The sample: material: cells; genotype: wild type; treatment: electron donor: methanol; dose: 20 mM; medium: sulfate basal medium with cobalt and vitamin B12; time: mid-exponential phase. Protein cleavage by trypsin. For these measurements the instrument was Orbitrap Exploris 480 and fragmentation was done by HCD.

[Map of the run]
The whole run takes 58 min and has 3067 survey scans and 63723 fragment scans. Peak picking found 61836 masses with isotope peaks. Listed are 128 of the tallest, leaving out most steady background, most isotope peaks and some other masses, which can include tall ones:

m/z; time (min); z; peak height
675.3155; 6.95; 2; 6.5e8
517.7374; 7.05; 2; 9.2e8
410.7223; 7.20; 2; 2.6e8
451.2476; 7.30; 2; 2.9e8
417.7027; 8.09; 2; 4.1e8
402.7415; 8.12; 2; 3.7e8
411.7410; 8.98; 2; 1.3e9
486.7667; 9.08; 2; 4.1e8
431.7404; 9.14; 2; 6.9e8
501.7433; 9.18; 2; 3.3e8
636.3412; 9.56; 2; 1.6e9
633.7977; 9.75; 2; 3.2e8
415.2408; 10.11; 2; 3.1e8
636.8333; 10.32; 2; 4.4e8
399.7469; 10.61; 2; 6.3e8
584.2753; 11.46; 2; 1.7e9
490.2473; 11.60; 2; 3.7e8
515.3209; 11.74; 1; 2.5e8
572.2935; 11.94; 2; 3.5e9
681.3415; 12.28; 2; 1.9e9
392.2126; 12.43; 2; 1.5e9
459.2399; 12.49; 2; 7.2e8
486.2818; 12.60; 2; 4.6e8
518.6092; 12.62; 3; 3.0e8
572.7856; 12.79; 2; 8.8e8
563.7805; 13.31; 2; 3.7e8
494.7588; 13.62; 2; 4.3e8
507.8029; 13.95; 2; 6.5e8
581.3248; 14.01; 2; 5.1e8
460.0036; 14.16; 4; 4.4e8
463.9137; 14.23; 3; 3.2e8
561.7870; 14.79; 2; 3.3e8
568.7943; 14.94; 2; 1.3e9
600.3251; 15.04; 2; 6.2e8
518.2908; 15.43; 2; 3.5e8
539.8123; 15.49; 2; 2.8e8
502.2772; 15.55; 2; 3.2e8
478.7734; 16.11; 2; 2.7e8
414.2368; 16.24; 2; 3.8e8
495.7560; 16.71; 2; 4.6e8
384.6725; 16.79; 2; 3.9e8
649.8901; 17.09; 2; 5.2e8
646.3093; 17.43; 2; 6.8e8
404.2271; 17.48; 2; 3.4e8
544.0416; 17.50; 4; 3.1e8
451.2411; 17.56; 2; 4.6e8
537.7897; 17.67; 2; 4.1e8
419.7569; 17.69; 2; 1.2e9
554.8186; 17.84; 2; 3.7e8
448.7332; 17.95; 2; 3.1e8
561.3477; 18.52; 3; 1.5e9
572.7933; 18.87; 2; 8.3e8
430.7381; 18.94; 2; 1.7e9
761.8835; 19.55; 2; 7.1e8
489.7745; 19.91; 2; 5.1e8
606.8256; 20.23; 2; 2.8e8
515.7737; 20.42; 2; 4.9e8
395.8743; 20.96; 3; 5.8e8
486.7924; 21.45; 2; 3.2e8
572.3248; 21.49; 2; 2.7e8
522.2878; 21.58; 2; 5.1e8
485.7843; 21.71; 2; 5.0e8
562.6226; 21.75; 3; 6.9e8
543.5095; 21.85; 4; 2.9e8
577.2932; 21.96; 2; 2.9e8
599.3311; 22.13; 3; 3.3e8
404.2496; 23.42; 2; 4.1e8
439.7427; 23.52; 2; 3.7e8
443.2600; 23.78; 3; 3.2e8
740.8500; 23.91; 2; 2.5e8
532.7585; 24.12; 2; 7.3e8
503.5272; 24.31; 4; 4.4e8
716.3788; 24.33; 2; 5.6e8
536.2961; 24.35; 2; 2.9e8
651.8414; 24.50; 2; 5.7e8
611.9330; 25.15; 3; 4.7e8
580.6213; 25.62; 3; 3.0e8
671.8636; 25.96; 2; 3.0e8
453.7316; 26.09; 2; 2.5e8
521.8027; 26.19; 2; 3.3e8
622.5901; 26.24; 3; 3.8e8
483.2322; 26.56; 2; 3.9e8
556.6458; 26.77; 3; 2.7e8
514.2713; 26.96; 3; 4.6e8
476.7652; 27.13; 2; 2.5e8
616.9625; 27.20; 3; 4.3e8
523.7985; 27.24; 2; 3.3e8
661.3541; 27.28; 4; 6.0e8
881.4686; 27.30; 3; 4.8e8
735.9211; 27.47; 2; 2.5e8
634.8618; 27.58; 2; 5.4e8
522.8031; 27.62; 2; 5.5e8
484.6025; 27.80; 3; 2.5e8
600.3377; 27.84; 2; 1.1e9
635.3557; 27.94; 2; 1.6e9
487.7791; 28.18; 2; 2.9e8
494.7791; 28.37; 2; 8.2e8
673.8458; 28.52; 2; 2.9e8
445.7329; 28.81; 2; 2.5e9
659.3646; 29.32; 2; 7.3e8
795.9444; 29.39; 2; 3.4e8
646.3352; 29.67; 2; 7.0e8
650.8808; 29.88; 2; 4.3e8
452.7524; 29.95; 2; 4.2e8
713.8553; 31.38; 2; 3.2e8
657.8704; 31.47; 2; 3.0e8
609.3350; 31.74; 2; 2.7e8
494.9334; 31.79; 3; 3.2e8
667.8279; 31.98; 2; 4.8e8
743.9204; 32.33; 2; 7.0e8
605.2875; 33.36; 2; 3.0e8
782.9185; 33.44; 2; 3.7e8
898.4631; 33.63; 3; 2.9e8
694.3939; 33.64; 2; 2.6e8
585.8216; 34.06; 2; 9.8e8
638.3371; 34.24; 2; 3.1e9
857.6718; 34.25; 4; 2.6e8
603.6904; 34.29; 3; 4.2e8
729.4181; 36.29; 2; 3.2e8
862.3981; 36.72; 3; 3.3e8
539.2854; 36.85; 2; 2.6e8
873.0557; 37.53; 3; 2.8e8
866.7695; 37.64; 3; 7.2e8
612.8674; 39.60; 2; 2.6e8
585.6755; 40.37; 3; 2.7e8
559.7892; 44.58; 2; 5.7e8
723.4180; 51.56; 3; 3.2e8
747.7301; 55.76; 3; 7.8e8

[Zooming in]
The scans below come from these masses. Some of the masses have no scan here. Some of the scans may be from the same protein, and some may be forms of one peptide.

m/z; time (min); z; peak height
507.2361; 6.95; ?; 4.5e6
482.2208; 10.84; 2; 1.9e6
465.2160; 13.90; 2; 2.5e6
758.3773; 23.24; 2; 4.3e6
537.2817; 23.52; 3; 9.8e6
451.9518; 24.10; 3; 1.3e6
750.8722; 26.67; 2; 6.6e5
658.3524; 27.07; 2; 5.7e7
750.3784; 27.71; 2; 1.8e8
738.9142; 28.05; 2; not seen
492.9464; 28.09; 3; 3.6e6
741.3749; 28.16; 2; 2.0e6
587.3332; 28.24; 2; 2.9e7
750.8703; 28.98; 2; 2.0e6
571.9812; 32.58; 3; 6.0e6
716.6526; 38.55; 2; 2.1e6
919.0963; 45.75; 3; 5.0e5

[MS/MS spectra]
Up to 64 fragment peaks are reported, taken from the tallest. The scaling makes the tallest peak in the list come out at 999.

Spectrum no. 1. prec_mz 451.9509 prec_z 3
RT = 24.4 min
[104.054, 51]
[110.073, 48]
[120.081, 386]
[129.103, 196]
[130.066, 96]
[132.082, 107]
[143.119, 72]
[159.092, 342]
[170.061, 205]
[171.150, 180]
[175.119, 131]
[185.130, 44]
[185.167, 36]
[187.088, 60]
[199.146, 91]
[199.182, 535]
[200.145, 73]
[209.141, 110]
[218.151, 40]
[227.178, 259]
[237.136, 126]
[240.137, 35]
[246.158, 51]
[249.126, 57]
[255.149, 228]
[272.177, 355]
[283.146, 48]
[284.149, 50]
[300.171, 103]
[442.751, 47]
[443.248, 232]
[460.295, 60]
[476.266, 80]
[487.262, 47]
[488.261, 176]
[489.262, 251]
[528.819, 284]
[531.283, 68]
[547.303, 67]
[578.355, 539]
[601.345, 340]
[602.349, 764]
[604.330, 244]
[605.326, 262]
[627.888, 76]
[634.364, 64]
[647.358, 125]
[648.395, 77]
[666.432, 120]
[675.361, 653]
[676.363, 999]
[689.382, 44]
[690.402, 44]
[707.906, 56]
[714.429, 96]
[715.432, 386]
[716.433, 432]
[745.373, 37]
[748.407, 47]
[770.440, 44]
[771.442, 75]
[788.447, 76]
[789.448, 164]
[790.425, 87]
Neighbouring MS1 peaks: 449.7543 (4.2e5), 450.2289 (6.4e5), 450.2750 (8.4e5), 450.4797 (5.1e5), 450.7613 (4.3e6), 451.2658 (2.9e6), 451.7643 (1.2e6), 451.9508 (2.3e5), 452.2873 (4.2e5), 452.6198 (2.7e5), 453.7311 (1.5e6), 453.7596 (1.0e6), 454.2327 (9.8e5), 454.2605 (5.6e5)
Fragment ions:
y1 175.12
y10++ 528.82
y11++ 578.36
y12++ 627.89
b2 199.15
a2 171.15
Best match: VVVSVNVIGGVRR
Chance of being right: 90%
Source protein: NADH-quinone oxidoreductase subunit D (C3Y92_19015, A0A4P6HQX4, Solidesulfovibrio carbinolicus)

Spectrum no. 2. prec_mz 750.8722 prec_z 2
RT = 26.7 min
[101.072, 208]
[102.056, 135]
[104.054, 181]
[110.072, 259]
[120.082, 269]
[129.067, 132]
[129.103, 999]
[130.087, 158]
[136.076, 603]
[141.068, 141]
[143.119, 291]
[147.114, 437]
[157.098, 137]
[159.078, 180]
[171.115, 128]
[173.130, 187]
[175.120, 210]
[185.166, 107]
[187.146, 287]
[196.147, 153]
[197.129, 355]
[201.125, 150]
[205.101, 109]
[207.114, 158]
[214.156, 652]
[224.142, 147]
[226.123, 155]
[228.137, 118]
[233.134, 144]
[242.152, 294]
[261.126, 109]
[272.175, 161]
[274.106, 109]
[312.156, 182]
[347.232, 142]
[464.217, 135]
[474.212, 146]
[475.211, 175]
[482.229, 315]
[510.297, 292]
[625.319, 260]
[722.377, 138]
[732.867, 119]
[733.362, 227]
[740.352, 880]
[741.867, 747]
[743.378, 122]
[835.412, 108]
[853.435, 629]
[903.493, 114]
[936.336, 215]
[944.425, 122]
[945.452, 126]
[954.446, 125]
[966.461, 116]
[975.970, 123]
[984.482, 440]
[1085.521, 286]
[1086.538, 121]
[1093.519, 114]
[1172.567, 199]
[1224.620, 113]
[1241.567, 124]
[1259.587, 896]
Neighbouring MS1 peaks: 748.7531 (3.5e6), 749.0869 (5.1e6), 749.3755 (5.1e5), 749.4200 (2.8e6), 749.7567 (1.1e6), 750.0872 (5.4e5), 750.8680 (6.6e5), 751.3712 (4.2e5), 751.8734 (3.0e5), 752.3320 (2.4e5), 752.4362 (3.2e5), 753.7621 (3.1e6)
Fragment ions:
y1 147.11
y3 347.23
y4 510.30
y5 625.32
y6 740.35
y7 853.44
y8 984.48
y9 1085.52
y10 1172.57
y11 1259.59
b2 242.15
y1-H2O 129.10
y1-NH3 130.09
y8-H2O 966.46
y11-H2O 1241.57
b2-H2O 224.14
b3-NH3 312.16
b7-H2O 743.38
a1 101.07
a2 214.16
p-H2O++ 741.87
LS-CO internal 173.13
LS internal 201.13
Imm-M 104.05
Imm-Y 136.08
Best match: QLSSTMLN(deam)DYTVK
Chance of being right: 99%
Source protein: NADH-quinone oxidoreductase subunit D (C3Y92_19015, A0A4P6HQX4, Solidesulfovibrio carbinolicus)

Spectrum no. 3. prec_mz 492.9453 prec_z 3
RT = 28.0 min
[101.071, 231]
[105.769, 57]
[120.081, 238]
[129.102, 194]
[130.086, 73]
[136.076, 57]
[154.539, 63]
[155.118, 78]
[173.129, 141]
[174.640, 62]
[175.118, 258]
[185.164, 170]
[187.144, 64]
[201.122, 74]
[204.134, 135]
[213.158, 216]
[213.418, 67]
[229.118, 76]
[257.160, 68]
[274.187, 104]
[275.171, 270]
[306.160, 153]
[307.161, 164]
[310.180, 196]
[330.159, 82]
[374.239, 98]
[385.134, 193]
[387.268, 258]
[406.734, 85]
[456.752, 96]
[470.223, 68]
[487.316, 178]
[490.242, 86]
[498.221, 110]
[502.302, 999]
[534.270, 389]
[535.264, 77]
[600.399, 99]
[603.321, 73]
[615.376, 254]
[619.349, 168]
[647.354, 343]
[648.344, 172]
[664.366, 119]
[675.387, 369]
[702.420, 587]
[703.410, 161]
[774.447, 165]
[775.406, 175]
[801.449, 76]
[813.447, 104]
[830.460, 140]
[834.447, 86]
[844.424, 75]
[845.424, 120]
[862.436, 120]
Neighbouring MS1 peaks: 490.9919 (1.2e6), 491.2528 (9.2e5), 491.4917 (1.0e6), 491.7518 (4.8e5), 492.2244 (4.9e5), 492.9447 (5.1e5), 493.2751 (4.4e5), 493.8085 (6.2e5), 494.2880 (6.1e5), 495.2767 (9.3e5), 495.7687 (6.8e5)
Fragment ions:
y1 175.12
y2 274.19
y3 387.27
y4 502.30
y5 615.38
y6 702.42
y7 830.46
b4 534.27
b5 647.35
b6 775.41
b7 862.44
y2-NH3 257.16
y7-NH3 813.45
y7-H2O++ 406.73
b7-H2O 844.42
b7-NH3 845.42
a5 619.35
a7 834.45
SL-CO internal 173.13
IV-CO internal 185.16
SL internal 201.12
IV internal 213.16
LD internal 229.12
Imm-Q 101.07
Imm-F 120.08
Best match: FRETLQSLDIVR
Chance of being right: 99%
Source protein: NADH-quinone oxidoreductase subunit D (C3Y92_19015, A0A4P6HQX4, Solidesulfovibrio carbinolicus)

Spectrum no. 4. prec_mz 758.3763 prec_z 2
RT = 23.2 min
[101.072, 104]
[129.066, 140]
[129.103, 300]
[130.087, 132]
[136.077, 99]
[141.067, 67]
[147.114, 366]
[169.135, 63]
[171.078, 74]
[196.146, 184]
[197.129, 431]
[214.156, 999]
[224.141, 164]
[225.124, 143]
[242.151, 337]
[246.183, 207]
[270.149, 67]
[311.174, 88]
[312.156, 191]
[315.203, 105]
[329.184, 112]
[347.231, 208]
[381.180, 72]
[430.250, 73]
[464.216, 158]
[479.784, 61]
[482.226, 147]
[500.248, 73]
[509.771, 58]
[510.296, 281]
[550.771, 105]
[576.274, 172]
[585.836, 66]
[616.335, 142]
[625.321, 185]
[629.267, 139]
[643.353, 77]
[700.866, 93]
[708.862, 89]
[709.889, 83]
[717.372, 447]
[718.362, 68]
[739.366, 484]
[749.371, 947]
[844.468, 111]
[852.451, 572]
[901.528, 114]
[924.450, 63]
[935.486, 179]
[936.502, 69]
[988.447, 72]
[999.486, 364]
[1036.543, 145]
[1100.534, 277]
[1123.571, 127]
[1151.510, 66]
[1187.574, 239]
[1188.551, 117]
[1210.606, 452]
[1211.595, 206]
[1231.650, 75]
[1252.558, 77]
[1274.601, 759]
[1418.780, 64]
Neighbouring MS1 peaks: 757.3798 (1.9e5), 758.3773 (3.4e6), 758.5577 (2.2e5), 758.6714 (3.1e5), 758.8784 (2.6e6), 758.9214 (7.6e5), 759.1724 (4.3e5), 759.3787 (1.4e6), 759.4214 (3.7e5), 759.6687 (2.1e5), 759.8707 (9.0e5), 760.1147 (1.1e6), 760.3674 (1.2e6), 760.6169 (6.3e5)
Relative to scan 2, this peptide measures about 15.01 Da heavier. Shared peaks include scan 2's b2, y1, y3, y4 and y5. Shifted by that mass: scan 2's y8 to 999.49, y9 to 1100.53, y10 to 1187.57, y11 to 1274.60.
Fragment ions:
y1 147.11
y2 246.18
y3 347.23
y4 510.30
y5 625.32
y6 739.37
y7 852.45
y8 999.49
y8++ 500.25
y9 1100.53
y9++ 550.77
y10 1187.57
y11 1274.60
b2 242.15
b3 329.18
y1-H2O 129.10
y1-NH3 130.09
y8-CH4SO 935.49
y9-CH4SO 1036.54
y10-CH4SO 1123.57
y11-CH4SO 1210.61
b2-H2O 224.14
b2-NH3 225.12
b3-H2O 311.17
b3-NH3 312.16
b9-H2O 988.45
b10-H2O 1151.51
b11-H2O 1252.56
a1 101.07
a2 214.16
p-H2O++ 749.37
Imm-Y 136.08
Best match: QLSSTM(ox)LNDYTVK
Chance of being right: 99%
Source protein: NADH-quinone oxidoreductase subunit D (C3Y92_19015, A0A4P6HQX4, Solidesulfovibrio carbinolicus)

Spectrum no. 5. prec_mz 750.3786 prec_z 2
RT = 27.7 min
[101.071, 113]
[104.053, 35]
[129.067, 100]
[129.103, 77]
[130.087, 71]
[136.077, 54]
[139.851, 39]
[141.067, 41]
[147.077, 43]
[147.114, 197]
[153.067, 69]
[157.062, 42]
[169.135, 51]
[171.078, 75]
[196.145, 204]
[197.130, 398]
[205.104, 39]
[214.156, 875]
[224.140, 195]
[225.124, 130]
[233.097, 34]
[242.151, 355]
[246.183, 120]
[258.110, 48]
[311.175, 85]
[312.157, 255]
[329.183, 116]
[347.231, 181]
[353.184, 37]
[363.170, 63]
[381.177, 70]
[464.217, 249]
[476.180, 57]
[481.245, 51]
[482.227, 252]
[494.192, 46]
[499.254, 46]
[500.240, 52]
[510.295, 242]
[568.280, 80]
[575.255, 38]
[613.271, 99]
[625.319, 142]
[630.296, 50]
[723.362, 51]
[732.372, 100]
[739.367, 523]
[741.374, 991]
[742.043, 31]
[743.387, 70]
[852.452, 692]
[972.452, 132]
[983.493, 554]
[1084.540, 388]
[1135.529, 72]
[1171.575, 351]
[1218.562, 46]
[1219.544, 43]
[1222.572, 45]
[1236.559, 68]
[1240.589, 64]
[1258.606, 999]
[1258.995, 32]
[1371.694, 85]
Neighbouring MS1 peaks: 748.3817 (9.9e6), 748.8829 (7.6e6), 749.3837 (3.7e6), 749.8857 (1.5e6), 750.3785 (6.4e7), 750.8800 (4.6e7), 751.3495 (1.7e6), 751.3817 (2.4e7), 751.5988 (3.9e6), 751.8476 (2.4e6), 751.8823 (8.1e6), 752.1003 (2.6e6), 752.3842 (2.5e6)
Relative to scan 2, this peptide measures about 0.99 Da lighter. Recurring here: scan 2's b2, y1, y3, y4 and y5. Moved by the same mass: that scan's y6 to 739.37, y7 to 852.45, y8 to 983.49, y9 to 1084.54, y10 to 1171.58.
Fragment ions:
y1 147.11
y2 246.18
y3 347.23
y4 510.30
y5 625.32
y6 739.37
y7 852.45
y8 983.49
y9 1084.54
y10 1171.58
y11 1258.61
y12 1371.69
b2 242.15
b3 329.18
y1-H2O 129.10
y1-NH3 130.09
y11-H2O 1240.59
b2-H2O 224.14
b2-NH3 225.12
b3-H2O 311.18
b3-NH3 312.16
b5-H2O 499.25
b5-NH3 500.24
b6-H2O 630.30
b9-H2O 972.45
b11-H2O 1236.56
a1 101.07
a2 214.16
p-H2O++ 741.37
TM-CO internal 205.10
TM internal 233.10
NDYT internal 494.19
Imm-M 104.05
Imm-Y 136.08
Best match: QLSSTMLNDYTVK
Chance of being right: 99%
Source protein: NADH-quinone oxidoreductase subunit D (C3Y92_19015, A0A4P6HQX4, Solidesulfovibrio carbinolicus)

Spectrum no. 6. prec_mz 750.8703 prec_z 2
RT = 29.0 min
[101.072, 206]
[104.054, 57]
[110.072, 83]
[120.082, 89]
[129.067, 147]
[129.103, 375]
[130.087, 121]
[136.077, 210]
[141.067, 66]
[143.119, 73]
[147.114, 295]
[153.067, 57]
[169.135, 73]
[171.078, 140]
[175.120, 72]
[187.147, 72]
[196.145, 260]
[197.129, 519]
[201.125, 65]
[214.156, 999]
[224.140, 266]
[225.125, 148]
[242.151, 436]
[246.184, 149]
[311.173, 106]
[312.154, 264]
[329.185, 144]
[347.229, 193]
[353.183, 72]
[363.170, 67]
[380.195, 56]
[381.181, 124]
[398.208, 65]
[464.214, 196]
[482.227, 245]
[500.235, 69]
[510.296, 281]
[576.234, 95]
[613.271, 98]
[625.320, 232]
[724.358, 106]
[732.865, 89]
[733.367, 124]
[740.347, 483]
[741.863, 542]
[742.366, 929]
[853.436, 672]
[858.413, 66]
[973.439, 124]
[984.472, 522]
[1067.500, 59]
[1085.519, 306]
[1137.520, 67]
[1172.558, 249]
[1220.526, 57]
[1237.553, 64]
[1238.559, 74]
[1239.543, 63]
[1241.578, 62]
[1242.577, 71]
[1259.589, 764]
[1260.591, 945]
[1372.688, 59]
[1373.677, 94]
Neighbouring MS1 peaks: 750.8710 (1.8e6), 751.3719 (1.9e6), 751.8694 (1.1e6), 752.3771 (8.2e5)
The same precursor as scan 2, but 2 min later. Shared peaks include that scan's y4, y5, y6, y7, y8, y9, y10 and y11.
Fragment ions:
y1 147.11
y2 246.18
y3 347.23
y4 510.30
y5 625.32
y6 740.35
y7 853.44
y8 984.47
y9 1085.52
y10 1172.56
y11 1259.59
y12 1372.69
b2 242.15
b3 329.19
y1-H2O 129.10
y1-NH3 130.09
y9-H2O 1067.50
y11-H2O 1241.58
y11-NH3 1242.58
b2-H2O 224.14
b2-NH3 225.13
b3-H2O 311.17
b3-NH3 312.15
b4-H2O 398.21
b5-NH3 500.24
b8-H2O 858.41
b9-H2O 973.44
b11-H2O 1237.55
a1 101.07
a2 214.16
p-H2O++ 741.86
p-NH3++ 742.37
LS internal 201.13
Imm-M 104.05
Imm-Y 136.08
b11-H2O iso1 1238.56
y11 iso1 1260.59
Best match: QLSSTMLN(deam)DYTVK
Chance of being right: 99%
Source protein: NADH-quinone oxidoreductase subunit D (C3Y92_19015, A0A4P6HQX4, Solidesulfovibrio carbinolicus)

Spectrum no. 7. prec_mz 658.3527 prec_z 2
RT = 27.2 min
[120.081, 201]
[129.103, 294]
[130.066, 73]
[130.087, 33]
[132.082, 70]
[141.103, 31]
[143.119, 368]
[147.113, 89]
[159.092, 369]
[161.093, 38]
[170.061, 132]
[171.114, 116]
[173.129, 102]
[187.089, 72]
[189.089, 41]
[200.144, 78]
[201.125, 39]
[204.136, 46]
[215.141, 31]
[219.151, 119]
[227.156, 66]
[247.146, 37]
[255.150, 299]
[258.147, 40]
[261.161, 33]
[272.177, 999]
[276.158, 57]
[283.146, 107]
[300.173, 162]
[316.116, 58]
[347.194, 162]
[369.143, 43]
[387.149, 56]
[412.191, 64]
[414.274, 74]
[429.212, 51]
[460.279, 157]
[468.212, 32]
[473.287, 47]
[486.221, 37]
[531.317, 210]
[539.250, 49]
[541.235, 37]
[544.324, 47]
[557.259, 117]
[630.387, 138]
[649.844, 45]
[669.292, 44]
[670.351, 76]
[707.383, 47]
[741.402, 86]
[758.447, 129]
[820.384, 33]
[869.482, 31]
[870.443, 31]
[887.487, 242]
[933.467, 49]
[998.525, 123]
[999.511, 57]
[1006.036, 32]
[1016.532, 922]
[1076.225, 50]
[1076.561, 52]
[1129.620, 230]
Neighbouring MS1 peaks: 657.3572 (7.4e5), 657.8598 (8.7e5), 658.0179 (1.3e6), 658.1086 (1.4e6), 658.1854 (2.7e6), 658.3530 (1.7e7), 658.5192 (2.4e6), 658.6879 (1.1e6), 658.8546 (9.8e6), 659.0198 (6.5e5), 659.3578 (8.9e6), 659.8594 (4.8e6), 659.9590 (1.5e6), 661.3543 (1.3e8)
Fragment ions:
y1 147.11
y2 276.16
y3 347.19
y4 460.28
y5 531.32
y6 630.39
y7 758.45
y8 887.49
y9 1016.53
y10 1129.62
b2 300.17
b3 429.21
y1-H2O 129.10
y1-NH3 130.09
y2-H2O 258.15
y8-H2O 869.48
y9-H2O 998.53
y9-NH3 999.51
b5-NH3 669.29
a2 272.18
p-NH3++ 649.84
VA-CO internal 143.12
VA internal 171.11
EEQV internal 486.22
Imm-W 159.09
Best match: WIEEQVAIAEK
Chance of being right: 99%
Source protein: NADH-quinone oxidoreductase subunit D (C3Y92_19015, A0A4P6HQX4, Solidesulfovibrio carbinolicus)

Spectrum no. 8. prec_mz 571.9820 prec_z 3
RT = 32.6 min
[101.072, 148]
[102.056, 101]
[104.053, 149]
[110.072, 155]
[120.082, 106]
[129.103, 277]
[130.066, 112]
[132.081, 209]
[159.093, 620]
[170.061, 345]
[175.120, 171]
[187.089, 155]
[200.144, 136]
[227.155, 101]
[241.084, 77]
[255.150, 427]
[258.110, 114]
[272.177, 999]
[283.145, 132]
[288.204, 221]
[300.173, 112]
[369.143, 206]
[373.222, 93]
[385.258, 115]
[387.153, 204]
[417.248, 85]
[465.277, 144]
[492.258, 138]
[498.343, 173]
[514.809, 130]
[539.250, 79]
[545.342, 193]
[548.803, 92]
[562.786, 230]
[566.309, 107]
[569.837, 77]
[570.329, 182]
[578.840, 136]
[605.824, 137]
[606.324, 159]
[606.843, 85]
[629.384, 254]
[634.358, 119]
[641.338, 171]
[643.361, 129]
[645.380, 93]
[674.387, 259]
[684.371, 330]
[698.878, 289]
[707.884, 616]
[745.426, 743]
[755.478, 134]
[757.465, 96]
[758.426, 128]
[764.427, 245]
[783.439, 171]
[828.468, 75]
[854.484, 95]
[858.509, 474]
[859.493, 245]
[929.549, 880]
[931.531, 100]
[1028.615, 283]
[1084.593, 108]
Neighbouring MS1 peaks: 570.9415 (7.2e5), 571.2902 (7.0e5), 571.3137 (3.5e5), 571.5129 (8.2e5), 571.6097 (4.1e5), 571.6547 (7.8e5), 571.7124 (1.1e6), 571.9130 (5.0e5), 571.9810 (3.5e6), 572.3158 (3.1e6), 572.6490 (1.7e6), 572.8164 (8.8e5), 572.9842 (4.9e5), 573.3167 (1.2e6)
Relative to scan 7, this peptide measures about 398.23 Da heavier. The peaks in common include scan 7's b2. Moved by the same mass: scan 7's y1 to 545.34 (y4 here), y2 to 674.39 (y5 here), y3 to 745.43 (y6 here), y4 to 858.51 (y7 here), y5 to 929.55 (y8 here).
Fragment ions:
y1 175.12
y2 288.20
y3 417.25
y4 545.34
y5 674.39
y6 745.43
y7 858.51
y8 929.55
y8++ 465.28
y9 1028.62
y9++ 514.81
y10++ 578.84
y11++ 643.36
y12++ 707.88
y13++ 764.43
b2 300.17
y10-H2O++ 569.84
y10-NH3++ 570.33
y11-H2O++ 634.36
y12-H2O++ 698.88
a2 272.18
p-NH3+++ 566.31
EQ internal 258.11
EEQ-H2O internal 369.14
EEQ internal 387.15
Imm-Q 101.07
Imm-E 102.06
Imm-W 159.09
Best match: WIEEQVAIAEKEIR
Chance of being right: 99%
Source protein: NADH-quinone oxidoreductase subunit D (C3Y92_19015, A0A4P6HQX4, Solidesulfovibrio carbinolicus)
Probably co-isolated: RIGEDIVATEMILPR, charge 3, m/z 571.65; its peaks: y3 385.26, y4 498.34, y5 629.38, b6 684.37, y6 758.43, b7 783.44

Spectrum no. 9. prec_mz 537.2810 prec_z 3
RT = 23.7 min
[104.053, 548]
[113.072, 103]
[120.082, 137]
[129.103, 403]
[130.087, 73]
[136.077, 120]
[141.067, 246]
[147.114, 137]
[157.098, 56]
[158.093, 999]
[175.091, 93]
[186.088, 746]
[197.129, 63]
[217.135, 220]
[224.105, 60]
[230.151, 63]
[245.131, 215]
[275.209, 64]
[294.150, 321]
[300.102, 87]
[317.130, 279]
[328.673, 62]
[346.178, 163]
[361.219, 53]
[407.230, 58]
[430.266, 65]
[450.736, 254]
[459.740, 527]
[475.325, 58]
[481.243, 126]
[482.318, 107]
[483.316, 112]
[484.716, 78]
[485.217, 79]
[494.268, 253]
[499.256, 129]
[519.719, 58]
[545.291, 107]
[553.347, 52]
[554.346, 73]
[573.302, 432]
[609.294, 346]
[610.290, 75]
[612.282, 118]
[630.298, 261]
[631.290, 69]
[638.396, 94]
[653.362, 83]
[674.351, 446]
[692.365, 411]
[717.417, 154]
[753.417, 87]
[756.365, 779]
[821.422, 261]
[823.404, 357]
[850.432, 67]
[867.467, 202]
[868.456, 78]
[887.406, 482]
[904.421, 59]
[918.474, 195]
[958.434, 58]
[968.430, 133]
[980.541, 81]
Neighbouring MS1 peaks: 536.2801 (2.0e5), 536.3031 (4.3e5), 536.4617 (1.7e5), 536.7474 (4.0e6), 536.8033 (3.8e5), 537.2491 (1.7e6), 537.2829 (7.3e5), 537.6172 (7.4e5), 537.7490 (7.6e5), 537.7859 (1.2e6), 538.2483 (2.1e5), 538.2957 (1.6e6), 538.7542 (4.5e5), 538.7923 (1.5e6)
Fragment ions:
y1 147.11
y2 275.21
y4 475.33
y5 638.40
y6 753.42
y7 867.47
y8 980.54
b5 499.26
b6 630.30
y1-H2O 129.10
y1-NH3 130.09
y7-NH3 850.43
b3-NH3 294.15
b5-H2O 481.24
b6-H2O 612.28
Imm-M 104.05
Imm-Y 136.08
Best match: QLS(-h2o)STMLNDYTVKK
Chance of being right: 50%
Alternative assignments: QLSST(-h2o)MLNDYTVKK [20%]; QLSS(-h2o)TMLNDYTVKK [15%]; something else [15%]
Positional isomers that this scan does not fully resolve.
Source protein: NADH-quinone oxidoreductase subunit D (C3Y92_19015, A0A4P6HQX4, Solidesulfovibrio carbinolicus)

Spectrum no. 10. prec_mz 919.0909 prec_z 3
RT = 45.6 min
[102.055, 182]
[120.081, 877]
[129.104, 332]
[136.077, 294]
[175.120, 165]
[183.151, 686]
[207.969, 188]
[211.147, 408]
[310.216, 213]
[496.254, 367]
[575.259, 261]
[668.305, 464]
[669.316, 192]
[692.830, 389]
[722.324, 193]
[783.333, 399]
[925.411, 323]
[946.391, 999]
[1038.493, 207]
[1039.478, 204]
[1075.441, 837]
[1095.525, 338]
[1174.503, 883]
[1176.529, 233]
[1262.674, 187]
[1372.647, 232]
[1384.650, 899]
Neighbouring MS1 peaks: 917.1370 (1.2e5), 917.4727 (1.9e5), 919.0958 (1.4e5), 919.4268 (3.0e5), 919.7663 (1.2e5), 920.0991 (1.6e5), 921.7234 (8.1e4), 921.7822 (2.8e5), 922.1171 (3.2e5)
Fragment ions:
y1 175.12
y4 496.25
y6 668.31
y7 783.33
y8 946.39
y9 1075.44
y10 1174.50
y12 1384.65
y12++ 692.83
b9 925.41
b10 1038.49
b11 1095.53
b6-NH3 575.26
b7-NH3 722.32
PI-CO internal 183.15
PI internal 211.15
PIV internal 310.22
Imm-E 102.06
Imm-F 120.08
Imm-Y 136.08
Best match: QTGYAAFGELGFEPIVEYDGDSYAR
Chance of being right: 90%
Source protein: NADH-quinone oxidoreductase subunit D (C3Y92_19015, A0A4P6HQX4, Solidesulfovibrio carbinolicus)

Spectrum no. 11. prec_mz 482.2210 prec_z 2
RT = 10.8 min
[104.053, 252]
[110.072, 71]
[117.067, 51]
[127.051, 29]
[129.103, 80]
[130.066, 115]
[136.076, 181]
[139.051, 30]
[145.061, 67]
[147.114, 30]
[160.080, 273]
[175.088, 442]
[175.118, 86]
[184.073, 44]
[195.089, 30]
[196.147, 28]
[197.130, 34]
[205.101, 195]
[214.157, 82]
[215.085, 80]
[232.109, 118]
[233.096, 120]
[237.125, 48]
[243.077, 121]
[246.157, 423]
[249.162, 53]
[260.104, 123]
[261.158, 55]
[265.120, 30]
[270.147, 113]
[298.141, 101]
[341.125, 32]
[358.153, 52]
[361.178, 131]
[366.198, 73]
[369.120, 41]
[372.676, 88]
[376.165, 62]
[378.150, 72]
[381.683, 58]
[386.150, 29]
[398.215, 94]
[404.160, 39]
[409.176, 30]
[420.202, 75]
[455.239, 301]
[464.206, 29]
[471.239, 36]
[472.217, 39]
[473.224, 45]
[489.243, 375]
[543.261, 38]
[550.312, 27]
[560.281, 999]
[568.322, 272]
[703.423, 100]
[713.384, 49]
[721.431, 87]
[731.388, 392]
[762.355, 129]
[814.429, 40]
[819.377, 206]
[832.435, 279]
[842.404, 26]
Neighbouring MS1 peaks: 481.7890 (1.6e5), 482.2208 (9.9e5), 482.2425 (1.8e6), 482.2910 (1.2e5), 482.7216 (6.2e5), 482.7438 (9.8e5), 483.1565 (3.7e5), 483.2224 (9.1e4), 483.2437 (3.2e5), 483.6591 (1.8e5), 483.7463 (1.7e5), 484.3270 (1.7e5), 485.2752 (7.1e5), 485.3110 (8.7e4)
Fragment ions:
y1 175.12
y2 246.16
y4 489.24
y5 560.28
y6 762.36
y6++ 381.68
y7 819.38
b2 145.06
b4 404.16
y4-NH3 472.22
y6-H2O++ 372.68
b2-H2O 127.05
b3-H2O 184.07
b4-H2O 386.15
a2 117.07
a4 376.17
Best match: GSGW(ox)AQDAR
Chance of being right: 90%
Source protein: NADH-quinone oxidoreductase subunit D (C3Y92_19015, A0A4P6HQX4, Solidesulfovibrio carbinolicus)

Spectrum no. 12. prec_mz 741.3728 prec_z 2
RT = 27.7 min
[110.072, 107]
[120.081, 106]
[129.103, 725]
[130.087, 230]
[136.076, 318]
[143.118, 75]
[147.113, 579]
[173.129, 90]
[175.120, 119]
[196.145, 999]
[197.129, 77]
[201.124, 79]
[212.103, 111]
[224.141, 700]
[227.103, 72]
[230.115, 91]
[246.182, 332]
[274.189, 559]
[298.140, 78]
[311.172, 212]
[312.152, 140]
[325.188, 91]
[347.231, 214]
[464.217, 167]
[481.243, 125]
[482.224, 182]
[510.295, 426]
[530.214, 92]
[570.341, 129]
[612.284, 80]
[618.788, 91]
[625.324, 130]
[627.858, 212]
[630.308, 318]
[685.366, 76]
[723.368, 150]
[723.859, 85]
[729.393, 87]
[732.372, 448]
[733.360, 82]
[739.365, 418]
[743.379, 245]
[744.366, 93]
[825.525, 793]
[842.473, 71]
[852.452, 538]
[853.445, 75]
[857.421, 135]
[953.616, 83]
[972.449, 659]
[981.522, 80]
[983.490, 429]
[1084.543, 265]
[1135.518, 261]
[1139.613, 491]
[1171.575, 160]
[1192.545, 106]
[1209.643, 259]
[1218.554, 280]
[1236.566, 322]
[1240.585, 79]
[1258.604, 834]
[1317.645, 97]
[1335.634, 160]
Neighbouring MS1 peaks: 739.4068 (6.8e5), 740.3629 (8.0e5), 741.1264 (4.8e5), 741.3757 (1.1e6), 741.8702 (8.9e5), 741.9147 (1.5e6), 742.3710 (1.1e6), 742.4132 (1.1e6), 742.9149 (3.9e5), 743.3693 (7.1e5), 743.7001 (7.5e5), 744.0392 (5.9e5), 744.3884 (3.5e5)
Fragment ions: -
Best match: unidentified

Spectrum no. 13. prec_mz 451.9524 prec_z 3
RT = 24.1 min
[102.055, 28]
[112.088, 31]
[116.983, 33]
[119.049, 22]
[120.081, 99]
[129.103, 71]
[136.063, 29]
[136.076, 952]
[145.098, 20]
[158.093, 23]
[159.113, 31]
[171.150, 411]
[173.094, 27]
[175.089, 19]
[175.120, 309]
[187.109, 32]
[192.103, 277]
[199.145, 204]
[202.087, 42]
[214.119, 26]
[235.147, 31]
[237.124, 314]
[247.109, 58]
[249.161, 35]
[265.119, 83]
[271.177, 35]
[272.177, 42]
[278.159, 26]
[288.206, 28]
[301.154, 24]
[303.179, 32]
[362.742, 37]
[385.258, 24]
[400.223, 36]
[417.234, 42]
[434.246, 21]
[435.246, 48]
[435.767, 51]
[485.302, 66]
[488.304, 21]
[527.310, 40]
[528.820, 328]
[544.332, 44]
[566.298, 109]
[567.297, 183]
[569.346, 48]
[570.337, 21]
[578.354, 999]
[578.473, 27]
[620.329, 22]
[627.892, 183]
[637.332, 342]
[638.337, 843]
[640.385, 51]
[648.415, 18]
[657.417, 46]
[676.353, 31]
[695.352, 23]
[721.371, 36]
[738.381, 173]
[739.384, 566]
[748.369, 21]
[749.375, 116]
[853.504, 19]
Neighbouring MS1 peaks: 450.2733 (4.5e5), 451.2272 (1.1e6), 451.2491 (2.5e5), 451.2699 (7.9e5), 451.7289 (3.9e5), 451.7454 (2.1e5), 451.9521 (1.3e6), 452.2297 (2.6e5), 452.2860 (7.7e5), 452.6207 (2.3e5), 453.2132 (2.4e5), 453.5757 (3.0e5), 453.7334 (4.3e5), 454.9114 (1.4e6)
The same precursor as scan 1 and at about the same time. The peaks in common include that scan's b2, y1, y10++, y11++ and y12++.
Fragment ions:
y1 175.12
y5 544.33
y6 657.42
y8++ 435.77
y9++ 485.30
y10++ 528.82
y11++ 578.35
y12++ 627.89
b2 199.15
y1-NH3 158.09
y5-NH3 527.31
y6-NH3 640.39
y8-NH3 853.50
y11-H2O++ 569.35
a2 171.15
GGV internal 214.12
SVN internal 301.15
VSVN internal 400.22
Imm-R-NH3 112.09
Best match: VVVSVNVIGGVRR
Chance of being right: 99%
Source protein: NADH-quinone oxidoreductase subunit D (C3Y92_19015, A0A4P6HQX4, Solidesulfovibrio carbinolicus)

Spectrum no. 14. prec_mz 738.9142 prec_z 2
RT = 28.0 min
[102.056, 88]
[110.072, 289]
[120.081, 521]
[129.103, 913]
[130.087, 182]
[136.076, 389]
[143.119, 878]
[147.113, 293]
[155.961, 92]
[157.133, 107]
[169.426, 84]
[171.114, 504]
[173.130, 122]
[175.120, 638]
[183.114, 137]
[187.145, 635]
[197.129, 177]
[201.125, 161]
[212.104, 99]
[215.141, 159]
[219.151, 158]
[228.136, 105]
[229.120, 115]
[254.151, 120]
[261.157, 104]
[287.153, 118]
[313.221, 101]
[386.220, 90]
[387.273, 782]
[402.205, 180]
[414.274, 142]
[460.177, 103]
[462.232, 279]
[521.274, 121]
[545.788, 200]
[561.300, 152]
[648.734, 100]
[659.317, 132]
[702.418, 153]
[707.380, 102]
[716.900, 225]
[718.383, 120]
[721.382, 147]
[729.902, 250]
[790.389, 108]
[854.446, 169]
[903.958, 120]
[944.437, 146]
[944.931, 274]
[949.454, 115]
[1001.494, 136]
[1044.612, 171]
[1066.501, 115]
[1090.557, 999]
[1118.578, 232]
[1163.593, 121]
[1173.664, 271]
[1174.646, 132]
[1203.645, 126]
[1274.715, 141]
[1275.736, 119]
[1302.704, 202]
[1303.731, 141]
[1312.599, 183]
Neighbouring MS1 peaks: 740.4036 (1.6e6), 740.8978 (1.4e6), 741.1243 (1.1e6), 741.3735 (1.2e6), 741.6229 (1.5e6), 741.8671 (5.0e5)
Same neutral mass as scan 3, in a different charge state and at about the same time. Recurring here: that scan's y1, y3 and y6.
Fragment ions:
y1 175.12
y3 387.27
y6 702.42
y9 1044.61
y10 1173.66
b9 1090.56
b9++ 545.79
b10 1203.65
b11 1302.70
b2-NH3 287.15
a11 1274.72
p-H2O++ 729.90
Imm-E 102.06
Imm-F 120.08
Best match: FRETLQSLDIVR
Chance of being right: 98%
Source protein: NADH-quinone oxidoreductase subunit D (C3Y92_19015, A0A4P6HQX4, Solidesulfovibrio carbinolicus)

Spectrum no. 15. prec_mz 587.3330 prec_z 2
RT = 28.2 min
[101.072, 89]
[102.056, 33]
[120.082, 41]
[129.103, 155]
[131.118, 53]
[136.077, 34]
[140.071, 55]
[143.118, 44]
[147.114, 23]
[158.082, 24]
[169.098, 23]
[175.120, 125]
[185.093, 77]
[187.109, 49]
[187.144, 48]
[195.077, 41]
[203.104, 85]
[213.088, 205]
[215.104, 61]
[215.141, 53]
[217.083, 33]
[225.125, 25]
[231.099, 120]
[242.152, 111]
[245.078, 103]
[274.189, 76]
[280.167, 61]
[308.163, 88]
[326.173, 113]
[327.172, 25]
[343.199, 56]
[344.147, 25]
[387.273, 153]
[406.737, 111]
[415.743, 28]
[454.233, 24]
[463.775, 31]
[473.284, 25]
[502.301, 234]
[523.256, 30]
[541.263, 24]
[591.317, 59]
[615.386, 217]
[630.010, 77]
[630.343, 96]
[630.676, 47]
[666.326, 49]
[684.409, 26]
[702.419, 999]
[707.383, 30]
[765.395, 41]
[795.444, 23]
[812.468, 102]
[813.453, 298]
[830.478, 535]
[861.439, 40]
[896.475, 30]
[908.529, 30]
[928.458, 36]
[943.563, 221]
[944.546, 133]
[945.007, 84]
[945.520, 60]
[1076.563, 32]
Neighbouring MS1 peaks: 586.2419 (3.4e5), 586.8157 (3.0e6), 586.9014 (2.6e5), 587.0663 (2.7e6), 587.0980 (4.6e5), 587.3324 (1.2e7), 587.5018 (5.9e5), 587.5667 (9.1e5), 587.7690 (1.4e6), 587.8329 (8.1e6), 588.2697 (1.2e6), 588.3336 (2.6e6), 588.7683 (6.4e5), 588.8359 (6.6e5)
Relative to scan 14, the neutral mass is about 303.16 Da lighter. Recurring here: that scan's y1, y3 and y6.
Fragment ions:
y1 175.12
y2 274.19
y3 387.27
y4 502.30
y5 615.39
y6 702.42
y7 830.48
y7++ 415.74
y8 943.56
b2 231.10
y6-H2O 684.41
y6-NH3++ 343.20
y7-H2O 812.47
y7-NH3 813.45
y7-H2O++ 406.74
y8-NH3++ 463.78
b2-H2O 213.09
b3-H2O 326.17
b4-H2O 454.23
b5-H2O 541.26
a1 102.06
a2 203.10
TL-CO internal 187.14
TL internal 215.14
LQ internal 242.15
Imm-Q 101.07
Best match: ETLQSLDIVR
Chance of being right: 99%
Source protein: NADH-quinone oxidoreductase subunit D (C3Y92_19015, A0A4P6HQX4, Solidesulfovibrio carbinolicus)

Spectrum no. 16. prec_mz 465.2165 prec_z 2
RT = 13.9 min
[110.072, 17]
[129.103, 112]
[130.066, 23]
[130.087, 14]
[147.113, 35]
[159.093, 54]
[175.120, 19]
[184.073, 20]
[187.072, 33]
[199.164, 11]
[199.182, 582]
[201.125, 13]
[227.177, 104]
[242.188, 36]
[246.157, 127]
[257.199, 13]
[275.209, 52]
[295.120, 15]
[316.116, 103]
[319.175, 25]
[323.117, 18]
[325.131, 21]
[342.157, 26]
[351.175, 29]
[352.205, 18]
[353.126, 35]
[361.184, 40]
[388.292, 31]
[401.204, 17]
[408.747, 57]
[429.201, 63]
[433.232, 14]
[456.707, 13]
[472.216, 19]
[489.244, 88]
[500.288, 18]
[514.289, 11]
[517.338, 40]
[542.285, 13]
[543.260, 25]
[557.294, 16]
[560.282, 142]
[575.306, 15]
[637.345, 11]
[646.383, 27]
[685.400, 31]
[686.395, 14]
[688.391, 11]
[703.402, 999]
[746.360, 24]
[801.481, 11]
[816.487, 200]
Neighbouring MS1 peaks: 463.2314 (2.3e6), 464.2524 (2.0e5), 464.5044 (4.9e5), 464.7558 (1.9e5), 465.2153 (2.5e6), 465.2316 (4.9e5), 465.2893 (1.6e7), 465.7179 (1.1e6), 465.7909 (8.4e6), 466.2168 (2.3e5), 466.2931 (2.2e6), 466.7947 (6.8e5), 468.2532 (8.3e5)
Relative to scan 11, the neutral mass is about 34.01 Da lighter. Recurring here: that scan's y1, y2, y4 and y5.
Fragment ions:
y1 175.12
y2 246.16
y3 361.18
y4 489.24
y5 560.28
y6 746.36
b3 184.07
y4-NH3 472.22
y5-NH3 543.26
p-NH3++ 456.71
Imm-W 159.09
Best match: GS(-h2o)GWAQDAR
Chance of being right: 85%
Alternative assignments: something else [15%]
Source protein: NADH-quinone oxidoreductase subunit D (C3Y92_19015, A0A4P6HQX4, Solidesulfovibrio carbinolicus)

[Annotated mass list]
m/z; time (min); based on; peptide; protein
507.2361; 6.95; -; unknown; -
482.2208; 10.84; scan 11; GSGW(ox)AQDAR; NADH-quinone oxidoreductase subunit D (A0A4P6HQX4)
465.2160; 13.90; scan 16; GS(-h2o)GWAQDAR; NADH-quinone oxidoreductase subunit D (A0A4P6HQX4)
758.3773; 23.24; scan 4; QLSSTM(ox)LNDYTVK; NADH-quinone oxidoreductase subunit D (A0A4P6HQX4)
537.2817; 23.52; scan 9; QLS(-h2o)STMLNDYTVKK (site uncertain); NADH-quinone oxidoreductase subunit D (A0A4P6HQX4)
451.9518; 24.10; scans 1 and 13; VVVSVNVIGGVRR; NADH-quinone oxidoreductase subunit D (A0A4P6HQX4)
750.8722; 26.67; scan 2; QLSSTMLN(deam)DYTVK; NADH-quinone oxidoreductase subunit D (A0A4P6HQX4)
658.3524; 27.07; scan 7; WIEEQVAIAEK; NADH-quinone oxidoreductase subunit D (A0A4P6HQX4)
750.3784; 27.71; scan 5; QLSSTMLNDYTVK; NADH-quinone oxidoreductase subunit D (A0A4P6HQX4)
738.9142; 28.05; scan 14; FRETLQSLDIVR; NADH-quinone oxidoreductase subunit D (A0A4P6HQX4)
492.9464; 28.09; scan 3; FRETLQSLDIVR; NADH-quinone oxidoreductase subunit D (A0A4P6HQX4)
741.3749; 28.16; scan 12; unknown; -
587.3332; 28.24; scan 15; ETLQSLDIVR; NADH-quinone oxidoreductase subunit D (A0A4P6HQX4)
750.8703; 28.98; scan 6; QLSSTMLN(deam)DYTVK; NADH-quinone oxidoreductase subunit D (A0A4P6HQX4)
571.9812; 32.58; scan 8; WIEEQVAIAEKEIR; NADH-quinone oxidoreductase subunit D (A0A4P6HQX4)
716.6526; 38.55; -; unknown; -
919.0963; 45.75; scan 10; QTGYAAFGELGFEPIVEYDGDSYAR; NADH-quinone oxidoreductase subunit D (A0A4P6HQX4)

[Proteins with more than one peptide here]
- Scans 1, 2, 3, 4, 5, 6, 7, 8, 9, 10, 11, 13, 14, 15 and 16: 9 peptides of NADH-quinone oxidoreductase subunit D (C3Y92_19015, A0A4P6HQX4, Solidesulfovibrio carbinolicus). These scans cover residues 146-158, 167-194, 219-252 and 257-268 of its 358 residues.